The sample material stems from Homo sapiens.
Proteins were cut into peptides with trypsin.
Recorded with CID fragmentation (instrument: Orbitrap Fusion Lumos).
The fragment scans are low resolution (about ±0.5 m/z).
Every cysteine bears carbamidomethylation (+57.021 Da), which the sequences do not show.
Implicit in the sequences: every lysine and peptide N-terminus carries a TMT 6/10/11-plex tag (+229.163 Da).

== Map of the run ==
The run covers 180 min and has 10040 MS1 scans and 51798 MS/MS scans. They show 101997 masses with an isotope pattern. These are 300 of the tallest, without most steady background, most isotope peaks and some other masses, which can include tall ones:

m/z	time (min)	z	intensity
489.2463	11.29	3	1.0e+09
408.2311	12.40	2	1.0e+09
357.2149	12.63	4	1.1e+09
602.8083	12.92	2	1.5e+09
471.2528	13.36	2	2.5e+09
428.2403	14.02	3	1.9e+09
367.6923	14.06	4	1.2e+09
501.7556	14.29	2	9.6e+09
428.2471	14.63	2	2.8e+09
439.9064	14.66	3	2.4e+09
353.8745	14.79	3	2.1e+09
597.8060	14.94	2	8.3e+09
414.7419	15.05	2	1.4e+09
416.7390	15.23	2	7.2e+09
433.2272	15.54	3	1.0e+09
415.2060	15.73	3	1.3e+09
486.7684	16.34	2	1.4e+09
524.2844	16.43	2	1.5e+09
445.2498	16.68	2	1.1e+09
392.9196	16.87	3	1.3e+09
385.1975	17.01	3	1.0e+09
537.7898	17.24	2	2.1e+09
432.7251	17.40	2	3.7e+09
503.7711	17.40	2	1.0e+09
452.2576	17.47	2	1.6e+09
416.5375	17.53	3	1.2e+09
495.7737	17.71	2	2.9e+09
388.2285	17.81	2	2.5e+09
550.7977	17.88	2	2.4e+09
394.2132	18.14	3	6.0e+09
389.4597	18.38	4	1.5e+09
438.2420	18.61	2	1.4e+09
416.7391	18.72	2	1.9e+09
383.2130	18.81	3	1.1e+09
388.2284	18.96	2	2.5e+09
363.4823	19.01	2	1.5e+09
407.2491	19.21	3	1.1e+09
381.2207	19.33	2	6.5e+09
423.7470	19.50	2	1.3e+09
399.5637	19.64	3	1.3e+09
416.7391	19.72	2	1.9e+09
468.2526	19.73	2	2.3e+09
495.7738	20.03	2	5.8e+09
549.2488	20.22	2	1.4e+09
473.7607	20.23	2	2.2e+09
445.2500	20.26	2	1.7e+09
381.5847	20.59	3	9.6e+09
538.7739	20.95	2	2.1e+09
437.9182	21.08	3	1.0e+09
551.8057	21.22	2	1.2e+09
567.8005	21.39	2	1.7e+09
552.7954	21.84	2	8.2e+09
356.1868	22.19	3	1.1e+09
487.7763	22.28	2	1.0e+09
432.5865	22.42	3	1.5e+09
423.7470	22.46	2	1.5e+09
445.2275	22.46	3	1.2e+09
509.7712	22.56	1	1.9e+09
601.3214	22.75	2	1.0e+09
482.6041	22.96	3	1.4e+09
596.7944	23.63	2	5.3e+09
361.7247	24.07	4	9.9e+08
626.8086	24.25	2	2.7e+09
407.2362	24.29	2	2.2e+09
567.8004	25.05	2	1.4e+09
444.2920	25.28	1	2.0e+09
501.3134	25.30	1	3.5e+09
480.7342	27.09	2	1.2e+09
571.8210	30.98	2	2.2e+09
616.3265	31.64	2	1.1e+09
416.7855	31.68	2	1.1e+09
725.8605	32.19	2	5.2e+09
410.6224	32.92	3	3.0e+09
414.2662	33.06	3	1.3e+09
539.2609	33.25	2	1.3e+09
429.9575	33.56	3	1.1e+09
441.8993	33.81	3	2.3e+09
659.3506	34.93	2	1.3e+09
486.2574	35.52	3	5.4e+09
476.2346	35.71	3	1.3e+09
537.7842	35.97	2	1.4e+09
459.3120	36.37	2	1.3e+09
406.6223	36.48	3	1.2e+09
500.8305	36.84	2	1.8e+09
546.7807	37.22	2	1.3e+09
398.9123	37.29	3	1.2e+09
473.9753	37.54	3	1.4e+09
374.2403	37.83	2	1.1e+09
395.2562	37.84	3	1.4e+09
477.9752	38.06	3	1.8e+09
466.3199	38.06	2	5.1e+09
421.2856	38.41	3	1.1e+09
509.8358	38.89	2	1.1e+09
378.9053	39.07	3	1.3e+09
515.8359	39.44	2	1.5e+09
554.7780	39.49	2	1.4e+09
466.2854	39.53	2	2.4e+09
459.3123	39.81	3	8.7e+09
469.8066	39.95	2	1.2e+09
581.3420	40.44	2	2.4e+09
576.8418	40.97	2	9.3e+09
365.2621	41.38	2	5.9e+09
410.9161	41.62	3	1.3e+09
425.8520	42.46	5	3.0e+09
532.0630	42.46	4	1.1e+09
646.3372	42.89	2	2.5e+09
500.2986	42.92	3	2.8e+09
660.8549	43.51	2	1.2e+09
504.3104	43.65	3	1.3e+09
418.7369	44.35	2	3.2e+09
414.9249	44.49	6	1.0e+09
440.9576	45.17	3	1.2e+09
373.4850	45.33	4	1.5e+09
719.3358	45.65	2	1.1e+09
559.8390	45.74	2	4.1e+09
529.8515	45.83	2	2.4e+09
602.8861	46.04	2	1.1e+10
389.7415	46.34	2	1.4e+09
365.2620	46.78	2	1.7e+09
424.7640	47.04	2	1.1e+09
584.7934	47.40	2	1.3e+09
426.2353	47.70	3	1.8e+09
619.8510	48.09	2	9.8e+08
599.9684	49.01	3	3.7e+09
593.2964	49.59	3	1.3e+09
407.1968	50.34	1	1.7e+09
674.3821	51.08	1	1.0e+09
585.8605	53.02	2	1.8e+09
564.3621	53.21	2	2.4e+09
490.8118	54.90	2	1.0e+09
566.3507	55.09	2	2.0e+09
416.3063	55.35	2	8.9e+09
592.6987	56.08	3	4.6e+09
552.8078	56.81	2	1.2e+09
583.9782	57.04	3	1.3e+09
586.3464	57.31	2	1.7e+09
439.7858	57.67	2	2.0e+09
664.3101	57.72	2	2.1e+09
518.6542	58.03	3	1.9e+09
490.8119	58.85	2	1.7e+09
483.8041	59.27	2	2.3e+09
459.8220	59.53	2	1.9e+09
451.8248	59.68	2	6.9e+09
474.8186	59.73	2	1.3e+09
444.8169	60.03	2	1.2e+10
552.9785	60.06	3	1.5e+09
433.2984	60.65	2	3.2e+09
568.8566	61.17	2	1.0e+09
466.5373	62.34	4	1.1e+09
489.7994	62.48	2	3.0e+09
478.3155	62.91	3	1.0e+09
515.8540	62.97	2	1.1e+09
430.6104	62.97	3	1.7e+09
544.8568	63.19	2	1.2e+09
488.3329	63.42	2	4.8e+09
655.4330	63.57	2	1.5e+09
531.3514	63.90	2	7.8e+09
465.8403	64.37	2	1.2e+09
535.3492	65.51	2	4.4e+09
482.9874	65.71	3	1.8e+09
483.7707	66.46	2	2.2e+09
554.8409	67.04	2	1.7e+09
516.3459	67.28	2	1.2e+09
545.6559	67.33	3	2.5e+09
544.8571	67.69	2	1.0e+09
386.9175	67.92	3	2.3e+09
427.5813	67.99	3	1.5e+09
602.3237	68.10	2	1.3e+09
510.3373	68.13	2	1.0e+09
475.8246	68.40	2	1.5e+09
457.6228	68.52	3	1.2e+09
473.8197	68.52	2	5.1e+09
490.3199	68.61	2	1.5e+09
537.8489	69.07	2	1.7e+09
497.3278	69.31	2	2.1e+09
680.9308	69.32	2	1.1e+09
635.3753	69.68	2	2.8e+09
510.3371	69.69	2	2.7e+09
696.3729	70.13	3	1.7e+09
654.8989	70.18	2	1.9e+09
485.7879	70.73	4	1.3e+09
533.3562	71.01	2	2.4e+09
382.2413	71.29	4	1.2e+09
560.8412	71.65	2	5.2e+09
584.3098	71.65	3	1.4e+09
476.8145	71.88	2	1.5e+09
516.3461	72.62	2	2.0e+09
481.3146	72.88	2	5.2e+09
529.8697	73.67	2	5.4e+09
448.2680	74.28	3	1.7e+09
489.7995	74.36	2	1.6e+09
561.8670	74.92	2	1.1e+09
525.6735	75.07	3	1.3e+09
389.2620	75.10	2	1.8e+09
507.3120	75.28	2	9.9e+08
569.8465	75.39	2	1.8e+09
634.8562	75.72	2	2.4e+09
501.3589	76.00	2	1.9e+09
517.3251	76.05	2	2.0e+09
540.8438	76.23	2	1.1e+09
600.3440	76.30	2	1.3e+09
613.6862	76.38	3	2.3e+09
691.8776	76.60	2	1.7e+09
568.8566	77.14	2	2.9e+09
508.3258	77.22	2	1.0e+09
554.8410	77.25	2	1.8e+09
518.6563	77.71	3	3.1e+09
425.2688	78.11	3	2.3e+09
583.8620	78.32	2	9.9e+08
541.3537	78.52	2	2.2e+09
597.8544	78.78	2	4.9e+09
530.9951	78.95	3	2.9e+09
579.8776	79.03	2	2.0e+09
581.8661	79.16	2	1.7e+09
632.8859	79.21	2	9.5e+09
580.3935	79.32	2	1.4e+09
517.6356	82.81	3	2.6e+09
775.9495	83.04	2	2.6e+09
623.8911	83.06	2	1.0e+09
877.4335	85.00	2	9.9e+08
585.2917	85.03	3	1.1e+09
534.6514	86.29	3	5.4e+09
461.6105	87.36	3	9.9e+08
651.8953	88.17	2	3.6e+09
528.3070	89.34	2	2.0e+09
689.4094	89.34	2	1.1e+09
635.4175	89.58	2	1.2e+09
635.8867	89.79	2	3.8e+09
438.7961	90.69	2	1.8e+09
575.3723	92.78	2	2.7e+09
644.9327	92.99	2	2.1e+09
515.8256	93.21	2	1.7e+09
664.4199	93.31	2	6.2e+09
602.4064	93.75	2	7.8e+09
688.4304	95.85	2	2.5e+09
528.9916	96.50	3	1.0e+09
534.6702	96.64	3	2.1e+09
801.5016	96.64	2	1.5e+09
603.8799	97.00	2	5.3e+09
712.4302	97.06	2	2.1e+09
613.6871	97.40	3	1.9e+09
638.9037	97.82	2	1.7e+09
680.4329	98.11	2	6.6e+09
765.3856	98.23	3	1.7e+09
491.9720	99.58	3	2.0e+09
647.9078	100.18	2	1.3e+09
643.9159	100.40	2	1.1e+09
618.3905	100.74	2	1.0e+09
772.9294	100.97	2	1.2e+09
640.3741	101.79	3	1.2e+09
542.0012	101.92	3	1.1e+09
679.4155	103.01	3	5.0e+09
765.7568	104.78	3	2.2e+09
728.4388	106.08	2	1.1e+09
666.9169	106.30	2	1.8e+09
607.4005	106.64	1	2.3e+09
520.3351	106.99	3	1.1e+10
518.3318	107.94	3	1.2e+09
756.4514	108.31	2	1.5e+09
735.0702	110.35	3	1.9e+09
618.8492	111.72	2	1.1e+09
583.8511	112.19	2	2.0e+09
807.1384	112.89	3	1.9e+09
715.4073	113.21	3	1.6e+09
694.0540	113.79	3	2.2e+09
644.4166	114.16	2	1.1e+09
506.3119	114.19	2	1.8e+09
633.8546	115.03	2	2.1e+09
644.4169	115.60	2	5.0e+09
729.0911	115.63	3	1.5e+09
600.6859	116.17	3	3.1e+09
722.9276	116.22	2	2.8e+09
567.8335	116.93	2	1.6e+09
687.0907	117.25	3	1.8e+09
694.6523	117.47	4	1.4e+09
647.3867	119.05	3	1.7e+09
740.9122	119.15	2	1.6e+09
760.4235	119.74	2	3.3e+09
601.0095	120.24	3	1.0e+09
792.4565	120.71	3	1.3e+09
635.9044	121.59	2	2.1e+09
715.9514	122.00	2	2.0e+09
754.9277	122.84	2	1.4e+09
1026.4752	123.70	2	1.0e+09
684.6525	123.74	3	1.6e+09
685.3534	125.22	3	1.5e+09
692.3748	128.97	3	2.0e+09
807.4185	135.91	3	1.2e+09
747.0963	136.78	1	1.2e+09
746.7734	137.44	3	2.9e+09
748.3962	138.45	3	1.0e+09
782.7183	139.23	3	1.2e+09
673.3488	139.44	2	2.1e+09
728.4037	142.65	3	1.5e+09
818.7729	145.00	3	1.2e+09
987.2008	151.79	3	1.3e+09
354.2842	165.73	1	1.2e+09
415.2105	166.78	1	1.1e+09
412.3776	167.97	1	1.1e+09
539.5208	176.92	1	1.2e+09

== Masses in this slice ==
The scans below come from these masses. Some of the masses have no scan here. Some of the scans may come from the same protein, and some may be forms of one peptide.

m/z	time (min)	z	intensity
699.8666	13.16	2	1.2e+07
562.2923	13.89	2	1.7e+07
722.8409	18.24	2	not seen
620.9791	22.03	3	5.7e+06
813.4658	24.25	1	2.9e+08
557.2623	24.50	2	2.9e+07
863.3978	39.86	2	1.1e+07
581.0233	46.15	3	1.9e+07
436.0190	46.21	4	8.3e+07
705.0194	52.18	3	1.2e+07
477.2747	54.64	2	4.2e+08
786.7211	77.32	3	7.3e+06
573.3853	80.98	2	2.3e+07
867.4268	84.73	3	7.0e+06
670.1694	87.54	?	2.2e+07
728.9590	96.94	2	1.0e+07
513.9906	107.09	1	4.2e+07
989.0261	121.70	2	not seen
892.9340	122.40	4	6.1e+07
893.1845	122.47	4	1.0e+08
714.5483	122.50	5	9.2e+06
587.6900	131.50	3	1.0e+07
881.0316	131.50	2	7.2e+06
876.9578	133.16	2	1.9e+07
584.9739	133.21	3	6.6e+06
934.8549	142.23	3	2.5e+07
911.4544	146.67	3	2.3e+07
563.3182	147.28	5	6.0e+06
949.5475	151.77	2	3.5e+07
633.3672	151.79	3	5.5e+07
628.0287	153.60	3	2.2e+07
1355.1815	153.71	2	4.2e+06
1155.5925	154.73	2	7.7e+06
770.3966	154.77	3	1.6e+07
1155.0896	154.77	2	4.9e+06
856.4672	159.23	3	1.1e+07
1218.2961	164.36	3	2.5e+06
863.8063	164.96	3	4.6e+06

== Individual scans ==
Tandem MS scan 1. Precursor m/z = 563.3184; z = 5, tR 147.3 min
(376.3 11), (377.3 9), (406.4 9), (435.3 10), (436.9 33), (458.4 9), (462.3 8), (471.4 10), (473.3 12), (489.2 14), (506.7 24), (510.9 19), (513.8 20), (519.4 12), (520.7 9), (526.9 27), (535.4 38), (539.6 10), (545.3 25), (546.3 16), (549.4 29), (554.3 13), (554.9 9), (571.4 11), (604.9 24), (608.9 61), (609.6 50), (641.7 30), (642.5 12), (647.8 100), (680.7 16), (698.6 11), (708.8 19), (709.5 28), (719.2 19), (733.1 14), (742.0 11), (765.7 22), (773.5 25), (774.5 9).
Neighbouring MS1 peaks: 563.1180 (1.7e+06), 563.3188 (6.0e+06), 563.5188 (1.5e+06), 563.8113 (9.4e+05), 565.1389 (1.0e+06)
Annotation: 376.3 -> y_1 +K, 608.9 -> y_8++, 765.7 -> y_11++ +ISI, 647.8 -> y_15+++, 458.4 -> b_2 +VE, 571.4 -> b_3 +L, 641.7 -> b_10++, 698.6 -> b_11++ +I, 436.9 -> y_5++ or b_6++, 773.5 -> y_4 or b_5
Peptide call: VELSDVQNPAISITENVLHFK via the M+1 peak
Match probability: 98%
Source protein: Very-long-chain (3R)-3-hydroxyacyl-CoA dehydratase 3 (HACD3, Q9P035)

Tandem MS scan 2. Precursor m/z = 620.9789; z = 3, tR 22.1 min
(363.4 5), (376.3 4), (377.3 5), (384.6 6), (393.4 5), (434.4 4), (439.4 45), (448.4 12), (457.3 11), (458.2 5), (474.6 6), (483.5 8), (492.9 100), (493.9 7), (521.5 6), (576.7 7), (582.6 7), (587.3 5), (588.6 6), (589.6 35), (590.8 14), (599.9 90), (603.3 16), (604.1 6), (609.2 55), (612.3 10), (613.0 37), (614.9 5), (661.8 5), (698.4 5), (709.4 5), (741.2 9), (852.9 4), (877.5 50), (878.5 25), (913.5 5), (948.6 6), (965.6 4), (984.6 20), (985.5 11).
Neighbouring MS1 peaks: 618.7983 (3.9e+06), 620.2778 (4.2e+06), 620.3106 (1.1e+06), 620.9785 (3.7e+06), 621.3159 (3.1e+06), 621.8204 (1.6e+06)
Annotation: 363.4 -> y_3 +STR, 434.4 -> y_4 +A, 521.5 -> y_5 +S, 709.4 -> y_7 +ST, 877.5 -> y_9 +PA, 439.4 -> y_9++, 948.6 -> y_10 +A, 582.6 -> y_12++ +SQ, 698.4 -> b_5, 913.5 -> b_7 +SQ, 457.3 -> b_7++, 984.6 -> b_8 +A, 492.9 -> b_8++, 741.2 -> b_14-H2O++, 878.5 -> y_9 13C, 985.5 -> b_8 13C
Peptide call: GPEGQSQAPASTSASTR
Match probability: 99%
Source protein: A-kinase anchor protein 13 (AKAP13, Q12802)

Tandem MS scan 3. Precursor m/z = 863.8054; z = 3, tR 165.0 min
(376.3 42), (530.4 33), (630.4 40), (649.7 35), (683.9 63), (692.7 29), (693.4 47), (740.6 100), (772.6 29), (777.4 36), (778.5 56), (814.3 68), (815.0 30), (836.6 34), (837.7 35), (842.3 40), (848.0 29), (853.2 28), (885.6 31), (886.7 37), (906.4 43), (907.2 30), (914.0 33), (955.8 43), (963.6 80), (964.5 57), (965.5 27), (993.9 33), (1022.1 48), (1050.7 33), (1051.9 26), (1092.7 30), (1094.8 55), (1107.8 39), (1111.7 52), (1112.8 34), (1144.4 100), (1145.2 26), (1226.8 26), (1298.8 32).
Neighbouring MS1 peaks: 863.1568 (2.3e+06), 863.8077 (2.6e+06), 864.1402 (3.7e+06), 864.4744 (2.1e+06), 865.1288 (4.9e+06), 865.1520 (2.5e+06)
Annotation: 630.4 -> y_5, 777.4 -> y_6 +F, 906.4 -> y_7 +E, 963.6 -> y_8 +G, 1092.7 -> y_9 +E, 853.2 -> y_15++, 772.6 -> b_5, 885.6 -> b_6 +L, 1111.7 -> b_8 +LL, 1226.8 -> b_9 +D, 649.7 -> b_10++ +A, 693.4 -> b_11++ +S, 814.3 -> b_13++ +LE, 842.3 -> b_14++ +G, 1094.8 -> b_18++, 1144.4 -> b_19++ +V, 964.5 -> y_8 13C, 1112.8 -> b_8 13C
Peptide call: FNPLALLLDASLEGEFDLVQR
Match probability: 90%
Source protein: Apoptosis-stimulating of p53 protein 1 (PPP1R13B, Q96KQ4)

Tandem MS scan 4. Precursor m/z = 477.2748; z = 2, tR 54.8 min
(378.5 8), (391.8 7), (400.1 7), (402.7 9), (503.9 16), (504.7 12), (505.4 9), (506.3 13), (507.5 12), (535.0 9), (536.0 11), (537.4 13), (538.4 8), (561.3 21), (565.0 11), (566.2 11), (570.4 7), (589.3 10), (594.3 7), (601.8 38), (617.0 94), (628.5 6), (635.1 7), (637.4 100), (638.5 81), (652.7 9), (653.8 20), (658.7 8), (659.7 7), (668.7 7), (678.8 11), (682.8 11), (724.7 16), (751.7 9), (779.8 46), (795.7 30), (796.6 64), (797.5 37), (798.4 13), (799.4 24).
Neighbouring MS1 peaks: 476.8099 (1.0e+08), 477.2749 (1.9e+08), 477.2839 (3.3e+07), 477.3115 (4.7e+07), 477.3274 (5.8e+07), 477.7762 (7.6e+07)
Annotation: no assignments
Peptide call: not identified

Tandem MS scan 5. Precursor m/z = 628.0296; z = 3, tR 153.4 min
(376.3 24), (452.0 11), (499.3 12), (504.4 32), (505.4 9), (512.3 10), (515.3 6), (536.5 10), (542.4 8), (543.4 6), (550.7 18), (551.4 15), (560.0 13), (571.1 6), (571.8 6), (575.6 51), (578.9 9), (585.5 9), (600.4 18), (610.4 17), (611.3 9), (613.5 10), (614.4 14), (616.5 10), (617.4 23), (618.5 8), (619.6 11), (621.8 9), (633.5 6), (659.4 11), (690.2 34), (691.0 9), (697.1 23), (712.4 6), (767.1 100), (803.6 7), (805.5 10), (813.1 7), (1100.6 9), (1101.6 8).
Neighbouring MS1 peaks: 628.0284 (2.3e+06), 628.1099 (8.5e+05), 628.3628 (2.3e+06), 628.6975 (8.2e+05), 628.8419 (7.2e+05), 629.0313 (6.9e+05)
Annotation: 376.3 -> y_1 +K, 504.4 -> y_2 +Q, 617.4 -> y_3 +L, 803.6 -> b_5, 452.0 -> b_6++ +V, 560.0 -> b_8++ +DT, 633.5 -> b_9++ +F, 690.2 -> b_10++ +L, 600.4 -> y_3-NH3, 1100.6 -> b_8-H2O, 505.4 -> y_2 13C, 618.5 -> y_3 13C, 1101.6 -> b_8-H2O 13C
Peptide call: LLDTMVDTFLQK
Match probability: 90%
Source protein: Polyamine-modulated factor 1 (PMF1, Q6P1K2)

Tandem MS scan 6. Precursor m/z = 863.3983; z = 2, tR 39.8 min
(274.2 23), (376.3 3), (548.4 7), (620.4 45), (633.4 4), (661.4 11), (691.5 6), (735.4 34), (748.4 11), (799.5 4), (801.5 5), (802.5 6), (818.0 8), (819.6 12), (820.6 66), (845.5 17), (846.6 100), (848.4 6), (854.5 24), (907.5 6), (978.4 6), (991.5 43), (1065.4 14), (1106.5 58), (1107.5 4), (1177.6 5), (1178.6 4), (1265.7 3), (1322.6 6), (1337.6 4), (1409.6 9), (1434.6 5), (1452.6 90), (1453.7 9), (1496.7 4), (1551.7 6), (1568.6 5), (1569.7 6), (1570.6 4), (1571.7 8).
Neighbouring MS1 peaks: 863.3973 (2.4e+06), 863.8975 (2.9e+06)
Annotation: 274.2 -> y_2 +VR, 620.4 -> y_5 +ACD, 735.4 -> y_6 +D, 907.5 -> y_8 +GD, 978.4 -> y_9 +A, 1065.4 -> y_10 +S, 1265.7 -> y_12 +SL, 1322.6 -> y_13 +G, 1409.6 -> y_14 +S, 548.4 -> b_4, 661.4 -> b_5 +L, 748.4 -> b_6 +S, 819.6 -> b_7 +A, 991.5 -> b_9 +GD, 1106.5 -> b_10 +D, 1177.6 -> b_11 +A, 1337.6 -> b_12 +C, 1452.6 -> b_13 +D, 1551.7 -> b_14 +V, 801.5 -> b_7-H2O, 802.5 -> b_7-NH3, 1434.6 -> b_13-H2O, 376.3 -> a_2, 848.4 -> a_8, 854.5 -> prec-H2O++, 1107.5 -> b_10 13C, 1453.7 -> b_13 13C
Peptide call: SSGSLSAGDDACDVR
Match probability: 99%
Source protein: Methionine--tRNA ligase, mitochondrial (MARS2, Q96GW9)

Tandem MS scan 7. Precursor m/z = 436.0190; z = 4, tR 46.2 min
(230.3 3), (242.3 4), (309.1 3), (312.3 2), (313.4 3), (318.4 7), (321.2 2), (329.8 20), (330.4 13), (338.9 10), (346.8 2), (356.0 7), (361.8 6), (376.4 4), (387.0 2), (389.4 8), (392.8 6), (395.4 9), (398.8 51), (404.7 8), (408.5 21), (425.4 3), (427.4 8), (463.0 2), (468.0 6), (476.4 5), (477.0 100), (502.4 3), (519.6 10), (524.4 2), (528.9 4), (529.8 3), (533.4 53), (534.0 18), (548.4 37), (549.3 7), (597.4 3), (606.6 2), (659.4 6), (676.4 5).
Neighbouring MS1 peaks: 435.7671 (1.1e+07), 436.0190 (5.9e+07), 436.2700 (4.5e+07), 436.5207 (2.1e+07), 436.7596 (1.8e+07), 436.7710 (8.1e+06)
Annotation: 376.4 -> y_1 +K, 548.4 -> y_3 +N(+0.98)G, 676.4 -> y_4 +Q, 338.9 -> y_4++, 395.4 -> y_5++ +I, 408.5 -> b_3++ +IKD, 477.0 -> b_4++ +H, 533.4 -> b_5++ +I, 597.4 -> b_6++ +Q, 398.8 -> b_6+++, 549.3 -> y_3 13C
Peptide call: IKDHIQN(+0.98)GK
Match probability: 90%
Source protein: Nucleolar RNA helicase 2 (DDX21, Q9NR30)

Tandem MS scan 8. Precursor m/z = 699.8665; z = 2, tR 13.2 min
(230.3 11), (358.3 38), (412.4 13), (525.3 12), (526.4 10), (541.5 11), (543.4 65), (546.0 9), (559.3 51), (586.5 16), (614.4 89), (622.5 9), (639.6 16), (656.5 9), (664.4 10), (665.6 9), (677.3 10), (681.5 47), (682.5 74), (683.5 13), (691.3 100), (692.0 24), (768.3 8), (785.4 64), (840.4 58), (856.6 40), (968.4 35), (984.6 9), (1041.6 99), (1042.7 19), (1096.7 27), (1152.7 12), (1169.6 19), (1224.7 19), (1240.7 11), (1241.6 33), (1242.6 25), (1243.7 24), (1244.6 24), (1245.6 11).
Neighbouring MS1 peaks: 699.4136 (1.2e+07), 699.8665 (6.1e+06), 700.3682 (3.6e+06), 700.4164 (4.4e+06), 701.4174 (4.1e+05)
Annotation: 559.3 -> y_4, 785.4 -> y_6 +PE, 856.6 -> y_7 +A, 984.6 -> y_8 +Q, 1041.6 -> y_9 +G, 358.3 -> b_1 +Q, 543.4 -> b_3 +GQ, 614.4 -> b_4 +A, 840.4 -> b_6 +PE, 968.4 -> b_7 +Q, 1096.7 -> b_8 +Q, 1224.7 -> b_9 +Q, 768.3 -> y_6-NH3, 525.3 -> b_3-H2O, 586.5 -> a_4, 691.3 -> prec-H2O++, 1042.7 -> y_9 13C
Peptide call: QGQAPEQQQR
Match probability: 99%
Source protein: Nik-related protein kinase (NRK, Q7Z2Y5)

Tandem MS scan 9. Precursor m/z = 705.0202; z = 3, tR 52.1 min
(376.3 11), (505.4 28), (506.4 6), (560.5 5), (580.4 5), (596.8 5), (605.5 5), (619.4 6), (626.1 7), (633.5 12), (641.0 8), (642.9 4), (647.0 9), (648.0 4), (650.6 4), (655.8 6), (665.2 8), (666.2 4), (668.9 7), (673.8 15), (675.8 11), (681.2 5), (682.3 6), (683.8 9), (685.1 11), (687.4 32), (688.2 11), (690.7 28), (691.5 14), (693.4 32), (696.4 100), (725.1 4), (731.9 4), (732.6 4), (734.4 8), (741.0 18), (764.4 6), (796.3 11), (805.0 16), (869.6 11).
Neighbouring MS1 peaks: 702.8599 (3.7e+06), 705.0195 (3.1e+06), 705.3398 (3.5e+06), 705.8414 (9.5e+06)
Annotation: no assignments
Peptide call: unassigned

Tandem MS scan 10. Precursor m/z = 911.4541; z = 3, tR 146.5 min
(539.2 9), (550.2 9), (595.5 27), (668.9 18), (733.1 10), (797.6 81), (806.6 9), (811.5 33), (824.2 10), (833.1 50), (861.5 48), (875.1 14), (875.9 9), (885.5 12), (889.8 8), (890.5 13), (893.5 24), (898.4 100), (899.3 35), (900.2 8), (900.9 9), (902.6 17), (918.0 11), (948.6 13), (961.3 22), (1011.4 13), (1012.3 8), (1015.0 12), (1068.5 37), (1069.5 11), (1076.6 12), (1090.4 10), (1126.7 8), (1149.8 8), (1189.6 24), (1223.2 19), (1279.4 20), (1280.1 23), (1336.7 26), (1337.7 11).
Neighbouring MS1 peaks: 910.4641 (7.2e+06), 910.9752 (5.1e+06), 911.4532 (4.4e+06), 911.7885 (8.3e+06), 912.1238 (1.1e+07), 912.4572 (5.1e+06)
Annotation: 550.2 -> y_4, 811.5 -> y_6 +CT, 898.4 -> y_7 +S, 1011.4 -> y_8 +I, 1068.5 -> y_9 +G, 1076.6 -> b_7, 1189.6 -> b_8 +L, 595.5 -> b_8++, 1336.7 -> b_9 +F, 733.1 -> b_10++ +Q, 797.6 -> b_11++ +E, 833.1 -> b_12++ +A, 861.5 -> b_13++ +G, 918.0 -> b_14++ +I, 1149.8 -> b_18++, 1223.2 -> b_19++ +F, 1280.1 -> b_20++ +I, 948.6 -> b_6 or y_16-NH3++, 899.3 -> y_7 13C, 1012.3 -> y_8 13C, 1069.5 -> y_9 13C, 1337.7 -> b_9 13C
Peptide call: VSEQFQQLFQEAGISCTDFIR
Match probability: 90%
Source protein: Methionine--tRNA ligase, mitochondrial (MARS2, Q96GW9)

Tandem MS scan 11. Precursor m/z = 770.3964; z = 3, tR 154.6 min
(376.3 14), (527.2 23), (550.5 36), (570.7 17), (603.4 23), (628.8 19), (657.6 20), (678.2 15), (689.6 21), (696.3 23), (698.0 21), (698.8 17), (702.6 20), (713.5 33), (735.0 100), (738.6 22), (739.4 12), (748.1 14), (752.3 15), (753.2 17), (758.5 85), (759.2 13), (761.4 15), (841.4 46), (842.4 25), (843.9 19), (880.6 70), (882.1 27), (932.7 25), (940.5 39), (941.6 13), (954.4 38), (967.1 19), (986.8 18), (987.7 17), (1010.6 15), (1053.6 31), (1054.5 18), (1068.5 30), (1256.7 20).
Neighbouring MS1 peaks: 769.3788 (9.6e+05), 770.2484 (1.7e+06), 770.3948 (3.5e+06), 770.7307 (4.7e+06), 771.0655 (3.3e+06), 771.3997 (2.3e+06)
Annotation: 550.5 -> y_4, 713.5 -> y_5 +Y, 841.4 -> y_6 +Q, 1068.5 -> y_8 +NI, 1256.7 -> y_10 +ST, 628.8 -> y_10++, 759.2 -> y_12++ +FI, 967.1 -> y_16++, 696.3 -> b_4, 940.5 -> b_6 +PF, 1053.6 -> b_7 +I, 570.7 -> b_8++ +S, 735.0 -> b_11++ +TNI, 880.6 -> b_13++ +QY, 1010.6 -> b_15++ +FL, 678.2 -> b_10++ or b_4-H2O, 954.4 -> b_14++ or y_7, 842.4 -> y_6 13C, 941.6 -> b_6 13C, 1054.5 -> b_7 13C
Peptide call: FGFDPFISTNIQYFLDR
Match probability: 99%
Source protein: [Pyruvate dehydrogenase (acetyl-transferring)] kinase isozyme 3, mitochondrial (PDK3, Q15120)

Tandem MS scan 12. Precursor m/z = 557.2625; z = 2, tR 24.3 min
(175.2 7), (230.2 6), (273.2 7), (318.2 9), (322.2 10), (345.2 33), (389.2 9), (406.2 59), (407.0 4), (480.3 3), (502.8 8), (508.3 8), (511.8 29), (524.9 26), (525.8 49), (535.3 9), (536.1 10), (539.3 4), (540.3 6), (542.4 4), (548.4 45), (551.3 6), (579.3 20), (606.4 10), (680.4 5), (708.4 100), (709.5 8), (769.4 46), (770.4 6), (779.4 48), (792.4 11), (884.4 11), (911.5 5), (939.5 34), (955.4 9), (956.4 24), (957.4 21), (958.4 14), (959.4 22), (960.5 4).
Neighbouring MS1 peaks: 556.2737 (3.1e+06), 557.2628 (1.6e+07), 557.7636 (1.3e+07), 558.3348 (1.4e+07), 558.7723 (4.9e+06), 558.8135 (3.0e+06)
Annotation: 175.2 -> y_1 +R, 406.2 -> y_3 +AC, 535.3 -> y_4 +E, 606.4 -> y_5 +A, 769.4 -> y_6 +Y, 345.2 -> b_1 +D, 508.3 -> b_2 +Y, 579.3 -> b_3 +A, 708.4 -> b_4 +E, 779.4 -> b_5 +A, 939.5 -> b_6 +C, 318.2 -> y_2-NH3, 389.2 -> y_3-NH3, 480.3 -> a_2, 551.3 -> a_3, 680.4 -> a_4, 911.5 -> a_6, 548.4 -> prec-H2O++, 709.5 -> b_4 13C, 770.4 -> y_6 13C
Peptide call: DYAEACR
Match probability: 99%
Source protein: Mitochondrial import inner membrane translocase subunit Tim29 (TIMM29, Q9BSF4)

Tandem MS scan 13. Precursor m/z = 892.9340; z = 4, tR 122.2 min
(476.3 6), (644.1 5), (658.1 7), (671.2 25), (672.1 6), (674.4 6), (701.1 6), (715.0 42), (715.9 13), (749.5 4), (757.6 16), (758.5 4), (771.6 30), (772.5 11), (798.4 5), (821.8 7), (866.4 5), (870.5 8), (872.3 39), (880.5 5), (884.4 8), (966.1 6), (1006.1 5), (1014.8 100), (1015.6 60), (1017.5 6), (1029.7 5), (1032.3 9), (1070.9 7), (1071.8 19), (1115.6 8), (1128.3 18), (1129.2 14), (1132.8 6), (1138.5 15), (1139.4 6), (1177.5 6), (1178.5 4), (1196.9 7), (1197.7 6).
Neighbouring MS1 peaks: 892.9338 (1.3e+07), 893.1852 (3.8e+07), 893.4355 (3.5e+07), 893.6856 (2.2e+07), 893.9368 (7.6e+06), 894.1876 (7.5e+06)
Annotation: 870.5 -> y_6, 1014.8 -> y_14++, 1128.3 -> y_16++ +NI, 1196.9 -> y_17++ +H, 476.3 -> b_2 +MD, 674.4 -> b_4 +VV, 1017.5 -> b_8, 1177.5 -> b_9 +C, 715.0 -> b_11++ +HN, 771.6 -> b_12++ +I, 1178.5 -> b_9 13C
Peptide call: MDVVGTGQCHNIPCEEGDKLQLFCFR
Match probability: 90%
Source protein: Gamma-interferon-inducible protein 16 (IFI16, Q16666)

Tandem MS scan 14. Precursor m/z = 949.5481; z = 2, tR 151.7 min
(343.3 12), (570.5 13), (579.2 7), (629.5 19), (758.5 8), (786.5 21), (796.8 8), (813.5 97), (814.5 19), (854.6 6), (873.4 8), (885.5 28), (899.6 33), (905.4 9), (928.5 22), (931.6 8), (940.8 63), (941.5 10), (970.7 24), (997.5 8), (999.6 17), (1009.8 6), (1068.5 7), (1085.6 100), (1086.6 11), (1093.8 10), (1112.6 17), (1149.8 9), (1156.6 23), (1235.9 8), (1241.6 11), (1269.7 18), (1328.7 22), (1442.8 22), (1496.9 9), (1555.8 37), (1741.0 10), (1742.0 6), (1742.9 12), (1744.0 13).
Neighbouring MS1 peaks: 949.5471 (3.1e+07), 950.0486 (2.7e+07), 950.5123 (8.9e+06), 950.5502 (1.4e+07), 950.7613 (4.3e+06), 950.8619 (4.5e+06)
Annotation: 813.5 -> y_8, 928.5 -> y_9 +D, 999.6 -> y_10 +A, 1112.6 -> y_11 +L, 1241.6 -> y_12 +E, 1328.7 -> y_13 +S, 1442.8 -> y_14 +N, 1555.8 -> y_15 +L, 343.3 -> b_1 +L, 570.5 -> b_3 +LN, 786.5 -> b_5 +SE, 899.6 -> b_6 +L, 970.7 -> b_7 +A, 1085.6 -> b_8 +D, 1156.6 -> b_9 +A, 1269.7 -> b_10 +L, 1496.9 -> b_13 +GGL, 1068.5 -> b_8-NH3, 758.5 -> a_5, 629.5 -> y_6 or a_4, 940.8 -> prec-H2O++, 814.5 -> y_8 13C, 1086.6 -> b_8 13C
Peptide call: LLNSELADALGGLLNR
Match probability: 99%
Source protein: Methionine--tRNA ligase, mitochondrial (MARS2, Q96GW9)

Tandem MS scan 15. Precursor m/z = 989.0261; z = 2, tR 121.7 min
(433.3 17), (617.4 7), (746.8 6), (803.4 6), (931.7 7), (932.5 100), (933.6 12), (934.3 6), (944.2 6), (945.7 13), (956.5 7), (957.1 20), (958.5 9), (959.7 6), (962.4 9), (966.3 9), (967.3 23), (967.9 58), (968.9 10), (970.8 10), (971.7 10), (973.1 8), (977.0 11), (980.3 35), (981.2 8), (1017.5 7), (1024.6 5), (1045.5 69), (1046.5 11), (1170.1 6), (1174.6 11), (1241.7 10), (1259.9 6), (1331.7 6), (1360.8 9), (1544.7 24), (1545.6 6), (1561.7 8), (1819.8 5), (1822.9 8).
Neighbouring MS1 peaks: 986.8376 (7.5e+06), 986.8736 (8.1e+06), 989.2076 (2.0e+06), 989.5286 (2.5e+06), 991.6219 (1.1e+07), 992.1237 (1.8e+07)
Annotation: 433.3 -> y_2 +GK, 1174.6 -> y_9, 1360.8 -> y_10 +W, 1561.7 -> y_12 +SN, 617.4 -> b_3 +WSN, 803.4 -> b_4 +W, 1241.7 -> b_8, 1544.7 -> b_11 +STD, 1017.5 -> a_6, 932.5 -> y_7 or b_5, 1045.5 -> y_8 or b_6, 980.3 -> prec-H2O++, 1545.6 -> b_11 13C
Peptide call: WSNWEIPVSTDGK
Match probability: 99%
Source protein: Cyclin-T1 (CCNT1, O60563) (or a close relative)

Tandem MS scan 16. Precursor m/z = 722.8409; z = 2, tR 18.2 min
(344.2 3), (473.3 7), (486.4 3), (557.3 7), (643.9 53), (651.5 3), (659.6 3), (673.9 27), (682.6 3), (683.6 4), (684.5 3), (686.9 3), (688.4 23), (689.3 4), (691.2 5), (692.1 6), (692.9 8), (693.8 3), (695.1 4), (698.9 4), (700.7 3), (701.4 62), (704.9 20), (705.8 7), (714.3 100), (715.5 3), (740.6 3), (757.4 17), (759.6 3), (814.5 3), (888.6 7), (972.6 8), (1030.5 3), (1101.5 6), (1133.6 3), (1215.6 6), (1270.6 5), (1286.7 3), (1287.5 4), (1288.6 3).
Annotation: 557.3 -> y_4, 757.4 -> y_6 +AE, 1030.5 -> y_9 +ASD, 1101.5 -> y_10 +A, 344.2 -> b_1 +N, 486.4 -> b_3 +AA, 688.4 -> b_5 +SD, 888.6 -> b_7 +AE, 1133.6 -> b_9 +MN, 1270.6 -> b_10 +H, 714.3 -> prec-H2O++, 689.3 -> b_5 13C
Peptide call: NAASDAEMNHR
Match probability: 99%
Source protein: A-kinase anchor protein 13 (AKAP13, Q12802)

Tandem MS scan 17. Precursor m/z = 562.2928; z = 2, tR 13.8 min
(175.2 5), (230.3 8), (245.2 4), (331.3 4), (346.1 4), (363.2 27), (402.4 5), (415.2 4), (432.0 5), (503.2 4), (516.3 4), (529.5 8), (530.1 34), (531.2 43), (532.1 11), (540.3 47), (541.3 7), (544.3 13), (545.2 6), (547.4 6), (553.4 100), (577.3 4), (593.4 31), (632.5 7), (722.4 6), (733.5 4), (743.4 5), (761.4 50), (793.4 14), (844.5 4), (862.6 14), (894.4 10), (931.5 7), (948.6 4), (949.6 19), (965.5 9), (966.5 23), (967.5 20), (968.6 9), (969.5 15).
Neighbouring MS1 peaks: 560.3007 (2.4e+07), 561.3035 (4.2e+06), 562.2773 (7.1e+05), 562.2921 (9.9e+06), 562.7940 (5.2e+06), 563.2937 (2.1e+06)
Annotation: 175.2 -> y_1 +R, 363.2 -> y_3 +TS, 593.4 -> y_5 +TE, 722.4 -> y_6 +E, 793.4 -> y_7 +A, 331.3 -> b_1 +T, 402.4 -> b_2 +A, 632.5 -> b_4 +ET, 761.4 -> b_5 +E, 862.6 -> b_6 +T, 949.6 -> b_7 +S, 245.2 -> y_2-NH3, 743.4 -> b_5-H2O, 844.5 -> b_6-H2O, 931.5 -> b_7-H2O, 733.5 -> a_5, 553.4 -> prec-H2O++
Peptide call: TAETETSR
Match probability: 99%
Source protein: A-kinase anchor protein 13 (AKAP13, Q12802)

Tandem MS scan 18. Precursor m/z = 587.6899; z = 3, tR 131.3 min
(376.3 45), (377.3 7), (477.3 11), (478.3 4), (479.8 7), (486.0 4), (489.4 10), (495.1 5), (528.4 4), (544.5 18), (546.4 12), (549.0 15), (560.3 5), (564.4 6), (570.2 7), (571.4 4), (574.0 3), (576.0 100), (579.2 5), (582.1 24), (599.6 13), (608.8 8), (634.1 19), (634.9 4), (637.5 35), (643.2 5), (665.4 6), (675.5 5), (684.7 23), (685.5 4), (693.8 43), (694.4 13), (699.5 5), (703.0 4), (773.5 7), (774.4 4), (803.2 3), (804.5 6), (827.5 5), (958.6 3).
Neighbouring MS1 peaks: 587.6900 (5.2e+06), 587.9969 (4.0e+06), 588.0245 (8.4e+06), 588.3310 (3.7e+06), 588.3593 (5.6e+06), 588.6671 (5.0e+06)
Annotation: 376.3 -> y_1 +K, 477.3 -> y_2 +T, 564.4 -> y_3 +S, 665.4 -> y_4 +T, 495.1 -> y_7++ +PLL, 544.5 -> y_8++ +V, 773.5 -> b_5, 549.0 -> b_8++ +PLL, 599.6 -> b_9++ +T, 693.8 -> b_11++ +ST, 546.4 -> y_3-H2O, 634.1 -> b_10-H2O++, 684.7 -> b_11-H2O++, 582.1 -> prec-H2O+++, 377.3 -> y_1 13C, 478.3 -> y_2 13C, 774.4 -> b_5 13C
Peptide call: ALEMVPLLTSTK
Match probability: 99%
Source protein: Kinetochore-associated protein 1 (KNTC1, P50748)

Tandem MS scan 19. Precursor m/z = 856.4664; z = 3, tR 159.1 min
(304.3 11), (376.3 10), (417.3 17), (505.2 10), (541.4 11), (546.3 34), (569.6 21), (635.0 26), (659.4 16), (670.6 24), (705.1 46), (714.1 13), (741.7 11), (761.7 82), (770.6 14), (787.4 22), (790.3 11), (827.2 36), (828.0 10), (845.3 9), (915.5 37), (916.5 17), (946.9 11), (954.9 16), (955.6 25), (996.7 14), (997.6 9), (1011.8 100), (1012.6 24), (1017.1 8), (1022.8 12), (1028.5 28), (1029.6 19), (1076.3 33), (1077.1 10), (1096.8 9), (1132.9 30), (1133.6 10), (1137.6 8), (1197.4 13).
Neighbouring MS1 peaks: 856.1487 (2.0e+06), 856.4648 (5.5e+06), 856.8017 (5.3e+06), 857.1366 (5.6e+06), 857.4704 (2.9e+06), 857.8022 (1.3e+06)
Annotation: 304.3 -> y_2 +ER, 417.3 -> y_3 +I, 546.3 -> y_4 +E, 659.4 -> y_5 +I, 787.4 -> y_6 +Q, 915.5 -> y_7 +Q, 1028.5 -> y_8 +L, 845.3 -> y_14++, 541.4 -> b_3 +PLT, 1137.6 -> b_8, 635.0 -> b_9++ +M, 670.6 -> b_10++ +A, 714.1 -> b_11++ +S, 770.6 -> b_12++ +L, 827.2 -> b_13++ +L, 954.9 -> b_15++ +QQ, 1011.8 -> b_16++ +I, 1076.3 -> b_17++ +E, 1132.9 -> b_18++ +I, 1197.4 -> b_19++ +E, 705.1 -> b_11-H2O++, 761.7 -> b_12-H2O++, 916.5 -> y_7 13C, 1029.6 -> y_8 13C
Peptide call: PLTPLQEEMASLLQQIEIER
Match probability: 99%
Source protein: Large ribosomal subunit protein mL46 (MRPL46, Q9H2W6)

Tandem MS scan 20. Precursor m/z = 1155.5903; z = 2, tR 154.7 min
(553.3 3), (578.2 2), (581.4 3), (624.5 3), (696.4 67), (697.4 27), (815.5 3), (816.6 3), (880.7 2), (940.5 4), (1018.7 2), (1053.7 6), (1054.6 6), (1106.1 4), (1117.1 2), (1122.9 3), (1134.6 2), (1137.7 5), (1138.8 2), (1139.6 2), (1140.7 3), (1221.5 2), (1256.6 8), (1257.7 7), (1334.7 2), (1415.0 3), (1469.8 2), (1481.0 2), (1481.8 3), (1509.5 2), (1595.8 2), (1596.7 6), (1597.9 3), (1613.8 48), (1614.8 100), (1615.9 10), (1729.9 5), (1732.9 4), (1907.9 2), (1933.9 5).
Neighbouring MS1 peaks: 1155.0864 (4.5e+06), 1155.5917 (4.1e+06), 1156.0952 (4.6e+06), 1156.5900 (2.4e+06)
Compared with scan 11, the neutral mass is about 1.00 Da heavier. Shared peaks include that scan's b_4, b_6 and b_7.
Annotation: 1614.8 -> y_13, 1729.9 -> y_14 +D, 1933.9 -> y_16 +GF, 581.4 -> b_3 +FGF, 696.4 -> b_4 +D, 940.5 -> b_6 +PF, 1053.7 -> b_7 +I, 1140.7 -> b_8 +S, 1469.8 -> b_11 +TN(+0.98)I, 1907.9 -> b_14 +QYF, 553.3 -> a_3, 1732.9 -> a_13, 697.4 -> b_4 13C, 1615.9 -> y_13 13C
Peptide call: FGFDPFISTN(+0.98)IQYFLDR
Match probability: 80%
Source protein: [Pyruvate dehydrogenase (acetyl-transferring)] kinase isozyme 3, mitochondrial (PDK3, Q15120), if the peptide is right

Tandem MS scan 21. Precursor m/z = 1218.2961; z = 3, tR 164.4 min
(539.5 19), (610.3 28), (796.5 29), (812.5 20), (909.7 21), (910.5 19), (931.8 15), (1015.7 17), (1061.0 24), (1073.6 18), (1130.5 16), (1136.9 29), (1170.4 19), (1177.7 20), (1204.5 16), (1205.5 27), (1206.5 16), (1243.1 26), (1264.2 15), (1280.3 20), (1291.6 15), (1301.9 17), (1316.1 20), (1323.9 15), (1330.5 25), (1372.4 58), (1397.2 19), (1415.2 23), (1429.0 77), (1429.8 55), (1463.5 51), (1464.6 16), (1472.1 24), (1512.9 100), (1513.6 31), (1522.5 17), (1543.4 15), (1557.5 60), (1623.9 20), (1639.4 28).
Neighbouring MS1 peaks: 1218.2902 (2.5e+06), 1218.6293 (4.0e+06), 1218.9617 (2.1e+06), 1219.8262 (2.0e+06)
Annotation: 539.5 -> y_2 +YK, 610.3 -> y_3 +A, 796.5 -> y_5 +SV, 909.7 -> y_6 +L, 1623.9 -> b_12, 1372.4 -> b_22++, 1429.0 -> b_23++ +L, 1557.5 -> b_26++ +SVA, 1177.7 -> b_19-H2O++, 1463.5 -> b_24-H2O++, 1512.9 -> b_25-H2O++, 1136.9 -> b_8 or b_18++, 1316.1 -> b_21++ or y_21++
Peptide call: HVVLDEVDQMLDMGFADQVEEILSVAYK via the M+1 peak
Match probability: 85%
Source protein: Nucleolar RNA helicase 2 (DDX21, Q9NR30)

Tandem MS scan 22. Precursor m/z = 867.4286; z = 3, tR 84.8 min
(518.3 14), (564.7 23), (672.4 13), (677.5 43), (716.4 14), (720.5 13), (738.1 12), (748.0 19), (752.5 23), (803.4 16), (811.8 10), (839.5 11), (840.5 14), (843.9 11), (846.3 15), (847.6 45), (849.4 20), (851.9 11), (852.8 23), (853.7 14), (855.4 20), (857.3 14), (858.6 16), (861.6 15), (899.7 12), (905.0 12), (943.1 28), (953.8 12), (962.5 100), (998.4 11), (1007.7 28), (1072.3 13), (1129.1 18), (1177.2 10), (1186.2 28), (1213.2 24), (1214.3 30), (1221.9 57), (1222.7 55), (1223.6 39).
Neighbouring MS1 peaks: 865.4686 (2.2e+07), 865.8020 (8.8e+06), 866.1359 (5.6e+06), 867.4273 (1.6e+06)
Annotation: 677.5 -> y_4, 899.7 -> y_15++, 943.1 -> y_16++ +S, 1007.7 -> y_17++ +E, 1072.3 -> y_18++ +E, 1129.1 -> y_19++ +N, 716.4 -> b_4, 803.4 -> b_5 +S, 672.4 -> b_11++, 748.0 -> b_12++ +E(+21.98), 811.8 -> b_13++ +Q, 840.5 -> b_14++ +G, 905.0 -> b_15++ +E, 962.5 -> b_16++ +D, 861.6 -> prec-H2O+++
Peptide call: NNEESPTATVAEQGEDITSK with a sodium ion in place of a proton (+21.982 Da); the site is not settled
Match probability: 40%
Source protein: Peptidyl-prolyl cis-trans isomerase FKBP5 (FKBP5, Q13451), if the peptide is right

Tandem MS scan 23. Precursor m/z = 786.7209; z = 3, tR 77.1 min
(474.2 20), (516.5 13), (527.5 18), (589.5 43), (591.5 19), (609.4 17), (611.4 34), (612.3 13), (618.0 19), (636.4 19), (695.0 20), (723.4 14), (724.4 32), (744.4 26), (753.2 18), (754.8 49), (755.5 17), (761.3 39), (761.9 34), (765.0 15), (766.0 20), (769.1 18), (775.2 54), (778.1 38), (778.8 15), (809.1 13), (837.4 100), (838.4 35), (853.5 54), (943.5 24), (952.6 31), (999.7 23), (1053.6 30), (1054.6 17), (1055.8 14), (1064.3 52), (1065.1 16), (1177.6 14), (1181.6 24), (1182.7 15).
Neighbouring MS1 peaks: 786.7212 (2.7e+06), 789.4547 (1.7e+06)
Annotation: 474.2 -> y_4, 611.4 -> y_5 +H, 724.4 -> y_6 +I, 853.5 -> y_7 +E, 952.6 -> y_8 +V, 1053.6 -> y_9 +T, 527.5 -> y_9++, 1181.6 -> y_11 +GA, 591.5 -> y_11++, 761.3 -> y_14++ +PNE, 636.4 -> b_4, 723.4 -> b_5 +S, 837.4 -> b_6 +N, 1177.6 -> b_9 +PNE, 618.0 -> b_10++ +G, 999.7 -> b_17++, 1064.3 -> b_18++ +E, 695.0 -> b_12-H2O++, 744.4 -> b_13-H2O++, 809.1 -> b_14-H2O++, 612.3 -> y_5 13C, 838.4 -> b_6 13C, 1054.6 -> y_9 13C, 1182.7 -> y_11 13C
Peptide call: GEGYSNPNEGATVEIHLEGR
Match probability: 99%
Source protein: Peptidyl-prolyl cis-trans isomerase FKBP5 (FKBP5, Q13451)

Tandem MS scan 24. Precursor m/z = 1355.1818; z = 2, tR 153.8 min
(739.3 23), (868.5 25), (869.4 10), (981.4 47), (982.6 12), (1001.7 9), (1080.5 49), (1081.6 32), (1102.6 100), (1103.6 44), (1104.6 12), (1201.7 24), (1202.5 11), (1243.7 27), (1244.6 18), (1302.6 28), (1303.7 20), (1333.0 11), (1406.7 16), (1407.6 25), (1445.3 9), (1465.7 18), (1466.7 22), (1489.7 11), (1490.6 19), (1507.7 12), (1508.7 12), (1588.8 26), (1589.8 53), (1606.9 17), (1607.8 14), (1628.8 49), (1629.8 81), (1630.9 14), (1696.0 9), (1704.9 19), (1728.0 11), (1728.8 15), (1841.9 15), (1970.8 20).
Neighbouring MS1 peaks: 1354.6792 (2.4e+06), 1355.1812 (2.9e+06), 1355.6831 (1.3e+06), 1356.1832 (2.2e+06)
Annotation: 1102.6 -> y_9, 1201.7 -> y_10 +V, 1302.6 -> y_11 +T, 1465.7 -> y_12 +Y, 1628.8 -> y_13 +Y, 1728.0 -> y_14 +V, 739.3 -> b_4, 868.5 -> b_5 +E, 981.4 -> b_6 +L, 1080.5 -> b_7 +V, 1243.7 -> b_8 +Y, 1406.7 -> b_9 +Y, 1507.7 -> b_10 +T, 1606.9 -> b_11 +V, 1489.7 -> b_10-H2O, 1588.8 -> b_11-H2O, 869.4 -> b_5 13C, 982.6 -> b_6 13C, 1081.6 -> b_7 13C, 1103.6 -> y_9 13C, 1202.5 -> y_10 13C, 1244.6 -> b_8 13C, 1303.7 -> y_11 13C, 1508.7 -> b_10 13C, 1607.8 -> b_11 13C
Peptide call: HGWEELVYYTVPLIQEMESR via the M+1 peak
Match probability: 80%
Close rivals: HGWEELVYYTVPLIQ(+0.98)EMESR (prob. 10%)
The 1 Da shift has two readings: isotope or deamidation.
Source protein: Protein NipSnap homolog 2 (NIPSNAP2, O75323)

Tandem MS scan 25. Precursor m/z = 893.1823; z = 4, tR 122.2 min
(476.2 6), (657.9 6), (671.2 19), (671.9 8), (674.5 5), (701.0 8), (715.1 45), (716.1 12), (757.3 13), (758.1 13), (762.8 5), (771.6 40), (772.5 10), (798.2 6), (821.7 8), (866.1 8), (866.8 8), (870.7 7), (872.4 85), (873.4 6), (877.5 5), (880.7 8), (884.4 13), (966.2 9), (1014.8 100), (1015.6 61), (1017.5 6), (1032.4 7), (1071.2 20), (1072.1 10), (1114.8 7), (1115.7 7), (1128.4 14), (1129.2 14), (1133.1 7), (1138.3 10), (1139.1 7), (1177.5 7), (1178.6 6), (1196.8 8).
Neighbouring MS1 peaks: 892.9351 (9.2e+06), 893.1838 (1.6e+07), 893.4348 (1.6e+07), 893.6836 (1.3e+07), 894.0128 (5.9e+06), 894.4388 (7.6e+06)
Annotation: 757.3 -> y_10++, 821.7 -> y_11++ +E, 966.2 -> y_13++ +CE, 1014.8 -> y_14++ +P, 1071.2 -> y_15++ +I, 1128.4 -> y_16++ +N, 1196.8 -> y_17++ +H, 798.2 -> y_17+++, 476.2 -> b_2 +MD, 674.5 -> b_4 +VV, 1017.5 -> b_8, 1177.5 -> b_9 +C, 657.9 -> b_10++ +H, 715.1 -> b_11++ +N, 771.6 -> b_12++ +I, 1114.8 -> b_18++, 1178.6 -> b_9 13C
Peptide call: MDVVGTGQCHNIPCEEGDKLQLFCFR via the M+1 peak
Match probability: 40%
Close rivals: MDVVGTGQCHN(+0.98)IPCEEGDKLQLFCFR (prob. 25%); MDVVGTGQCHNIPCEEGDKLQ(+0.98)LFCFR (prob. 15%)
Source protein: Gamma-interferon-inducible protein 16 (IFI16, Q16666), if the peptide is right

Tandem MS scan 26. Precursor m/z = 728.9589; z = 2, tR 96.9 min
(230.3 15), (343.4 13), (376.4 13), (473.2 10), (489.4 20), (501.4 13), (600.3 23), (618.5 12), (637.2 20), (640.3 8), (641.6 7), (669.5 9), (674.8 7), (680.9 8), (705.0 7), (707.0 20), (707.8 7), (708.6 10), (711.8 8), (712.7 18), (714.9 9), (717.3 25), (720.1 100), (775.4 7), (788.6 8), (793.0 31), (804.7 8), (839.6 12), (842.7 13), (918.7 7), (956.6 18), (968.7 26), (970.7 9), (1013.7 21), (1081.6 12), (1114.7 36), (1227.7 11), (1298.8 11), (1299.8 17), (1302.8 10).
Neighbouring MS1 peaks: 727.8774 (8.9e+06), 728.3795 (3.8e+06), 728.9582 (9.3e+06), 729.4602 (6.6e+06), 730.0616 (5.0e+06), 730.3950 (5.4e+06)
Annotation: 376.4 -> y_1 +K, 489.4 -> y_2 +L, 618.5 -> y_3 +E, 788.6 -> y_5 +AV, 956.6 -> y_7 +PA, 1013.7 -> y_8 +G, 1114.7 -> y_9 +T, 343.4 -> b_1 +L, 501.4 -> b_3 +TG, 669.5 -> b_5 +PA, 839.6 -> b_7 +AV, 968.7 -> b_8 +E, 842.7 -> y_6-NH3, 641.6 -> a_5, 720.1 -> prec-H2O++
Peptide call: LTGPAAVELK
Match probability: 99%
Source protein: Apoptosis-stimulating of p53 protein 1 (PPP1R13B, Q96KQ4)

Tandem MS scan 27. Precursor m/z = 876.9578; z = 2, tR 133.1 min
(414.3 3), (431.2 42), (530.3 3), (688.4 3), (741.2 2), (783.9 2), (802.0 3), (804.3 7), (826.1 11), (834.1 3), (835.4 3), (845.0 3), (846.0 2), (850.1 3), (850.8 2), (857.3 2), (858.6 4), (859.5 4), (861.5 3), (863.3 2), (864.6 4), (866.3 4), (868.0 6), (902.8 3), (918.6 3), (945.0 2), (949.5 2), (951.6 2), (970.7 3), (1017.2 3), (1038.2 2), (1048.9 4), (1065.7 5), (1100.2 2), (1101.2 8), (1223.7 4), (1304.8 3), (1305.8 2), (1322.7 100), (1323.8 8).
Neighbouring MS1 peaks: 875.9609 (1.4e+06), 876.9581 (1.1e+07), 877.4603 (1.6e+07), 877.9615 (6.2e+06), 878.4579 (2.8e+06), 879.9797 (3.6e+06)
Annotation: 431.2 -> y_4, 530.3 -> y_5 +V, 688.4 -> y_7 +GT, 835.4 -> y_8 +F, 949.5 -> y_9 +N, 918.6 -> b_7, 1065.7 -> b_8 +F, 1223.7 -> b_10 +GT, 1322.7 -> b_11 +V, 414.3 -> y_4-NH3, 1304.8 -> b_11-H2O, 868.0 -> prec-H2O++, 1323.8 -> b_11 13C
Peptide call: GVLSAFNFGTVPSNN
Match probability: 90%
Source protein: Importin-8 (IPO8, O15397)

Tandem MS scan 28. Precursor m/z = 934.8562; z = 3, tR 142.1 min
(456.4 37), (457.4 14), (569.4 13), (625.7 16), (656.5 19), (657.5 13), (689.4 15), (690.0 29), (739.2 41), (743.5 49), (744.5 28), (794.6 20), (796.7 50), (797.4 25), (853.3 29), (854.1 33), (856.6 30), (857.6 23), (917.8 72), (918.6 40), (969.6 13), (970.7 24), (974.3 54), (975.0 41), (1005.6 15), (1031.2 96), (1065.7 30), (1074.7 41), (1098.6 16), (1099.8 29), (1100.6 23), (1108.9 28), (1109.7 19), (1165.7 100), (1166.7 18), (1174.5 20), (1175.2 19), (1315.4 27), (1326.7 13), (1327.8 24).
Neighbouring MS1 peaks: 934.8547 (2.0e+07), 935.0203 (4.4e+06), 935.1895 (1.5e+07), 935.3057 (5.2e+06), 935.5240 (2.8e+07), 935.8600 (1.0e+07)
Annotation: 569.4 -> y_5, 656.5 -> y_6 +S, 743.5 -> y_7 +S, 856.6 -> y_8 +L, 969.6 -> y_9 +I, 1098.6 -> y_10 +E, 1326.7 -> y_12 +DI, 794.6 -> b_5, 625.7 -> b_9++, 689.4 -> b_10++ +Q, 739.2 -> b_11++ +V, 796.7 -> b_12++ +D, 853.3 -> b_13++ +I, 917.8 -> b_14++ +E, 974.3 -> b_15++ +I, 1108.9 -> b_18-H2O++, 456.4 -> y_4 or b_2, 1174.5 -> b_19++ or y_21++, 744.5 -> y_7 13C
Peptide call: ILSHNPETQQVDIEILSSLPALR
Match probability: 99%
Source protein: Coilin (COIL, P38432)

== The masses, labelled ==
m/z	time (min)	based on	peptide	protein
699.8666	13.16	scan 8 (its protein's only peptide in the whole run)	QGQAPEQQQR	NRK (rests on one peptide)
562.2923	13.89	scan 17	TAETETSR	AKAP13
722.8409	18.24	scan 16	NAASDAEMNHR	AKAP13
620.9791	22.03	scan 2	GPEGQSQAPASTSASTR	AKAP13
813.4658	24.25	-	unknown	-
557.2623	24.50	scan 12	DYAEACR	TIMM29
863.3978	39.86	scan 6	SSGSLSAGDDACDVR	MARS2
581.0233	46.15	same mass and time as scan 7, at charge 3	IKDHIQN(+0.98)GK	DDX21
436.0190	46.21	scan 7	IKDHIQN(+0.98)GK	DDX21
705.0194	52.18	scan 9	unknown	-
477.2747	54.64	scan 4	unknown	-
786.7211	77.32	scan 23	GEGYSNPNEGATVEIHLEGR	FKBP5
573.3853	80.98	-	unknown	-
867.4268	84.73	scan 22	NNEESPTATVAEQGEDITSK + a sodium ion in place of a proton (+21.982 Da) (site open) (only a guess)	FKBP5, if the peptide is right
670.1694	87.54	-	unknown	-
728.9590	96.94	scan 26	LTGPAAVELK	PPP1R13B
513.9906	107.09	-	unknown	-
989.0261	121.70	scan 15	WSNWEIPVSTDGK	CCNT1 (or a close relative)
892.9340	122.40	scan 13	MDVVGTGQCHNIPCEEGDKLQLFCFR	IFI16
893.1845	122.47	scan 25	MDVVGTGQCHNIPCEEGDKLQLFCFR via the M+1 peak (only a guess)	IFI16, if the peptide is right
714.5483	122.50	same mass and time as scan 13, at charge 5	MDVVGTGQCHNIPCEEGDKLQLFCFR	IFI16
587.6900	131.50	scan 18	ALEMVPLLTSTK	KNTC1
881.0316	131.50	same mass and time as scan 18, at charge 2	ALEMVPLLTSTK	KNTC1
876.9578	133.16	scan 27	GVLSAFNFGTVPSNN	IPO8
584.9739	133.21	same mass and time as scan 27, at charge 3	GVLSAFNFGTVPSNN	IPO8
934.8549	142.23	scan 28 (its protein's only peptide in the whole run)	ILSHNPETQQVDIEILSSLPALR	COIL (rests on one peptide)
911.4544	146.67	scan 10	VSEQFQQLFQEAGISCTDFIR	MARS2
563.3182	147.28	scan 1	VELSDVQNPAISITENVLHFK via the M+1 peak	HACD3
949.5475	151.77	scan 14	LLNSELADALGGLLNR	MARS2
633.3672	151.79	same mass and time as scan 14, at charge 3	LLNSELADALGGLLNR	MARS2
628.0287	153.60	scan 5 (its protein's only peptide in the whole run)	LLDTMVDTFLQK	PMF1 (rests on one peptide)
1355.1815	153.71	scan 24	HGWEELVYYTVPLIQEMESR via the M+1 peak (uncertain)	NIPSNAP2
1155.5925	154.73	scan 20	FGFDPFISTN(+0.98)IQYFLDR (uncertain)	PDK3, if the peptide is right
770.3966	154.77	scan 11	FGFDPFISTNIQYFLDR	PDK3
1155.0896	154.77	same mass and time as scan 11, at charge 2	FGFDPFISTNIQYFLDR	PDK3
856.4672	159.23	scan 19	PLTPLQEEMASLLQQIEIER	MRPL46
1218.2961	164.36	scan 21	HVVLDEVDQMLDMGFADQVEEILSVAYK via the M+1 peak	DDX21
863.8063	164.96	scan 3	FNPLALLLDASLEGEFDLVQR	PPP1R13B

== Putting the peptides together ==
- Scans 2, 16 and 17: 3 peptides of A-kinase anchor protein 13 (AKAP13, Q12802). These scans cover residues 565-572, 1571-1581 and 2756-2772 of its 2813 residues.
- Scans 3 and 26: 2 peptides of Apoptosis-stimulating of p53 protein 1 (PPP1R13B, Q96KQ4). These scans cover residues 260-269 and 886-906 of its 1090 residues.
- Scans 6, 10 and 14: 3 peptides of Methionine--tRNA ligase, mitochondrial (MARS2, Q96GW9). These scans cover residues 30-44, 117-137 and 394-409 of its 593 residues.
- Scans 7 and 21: 2 peptides of Nucleolar RNA helicase 2 (DDX21, Q9NR30). These scans cover residues 319-327 and 335-362 of its 783 residues.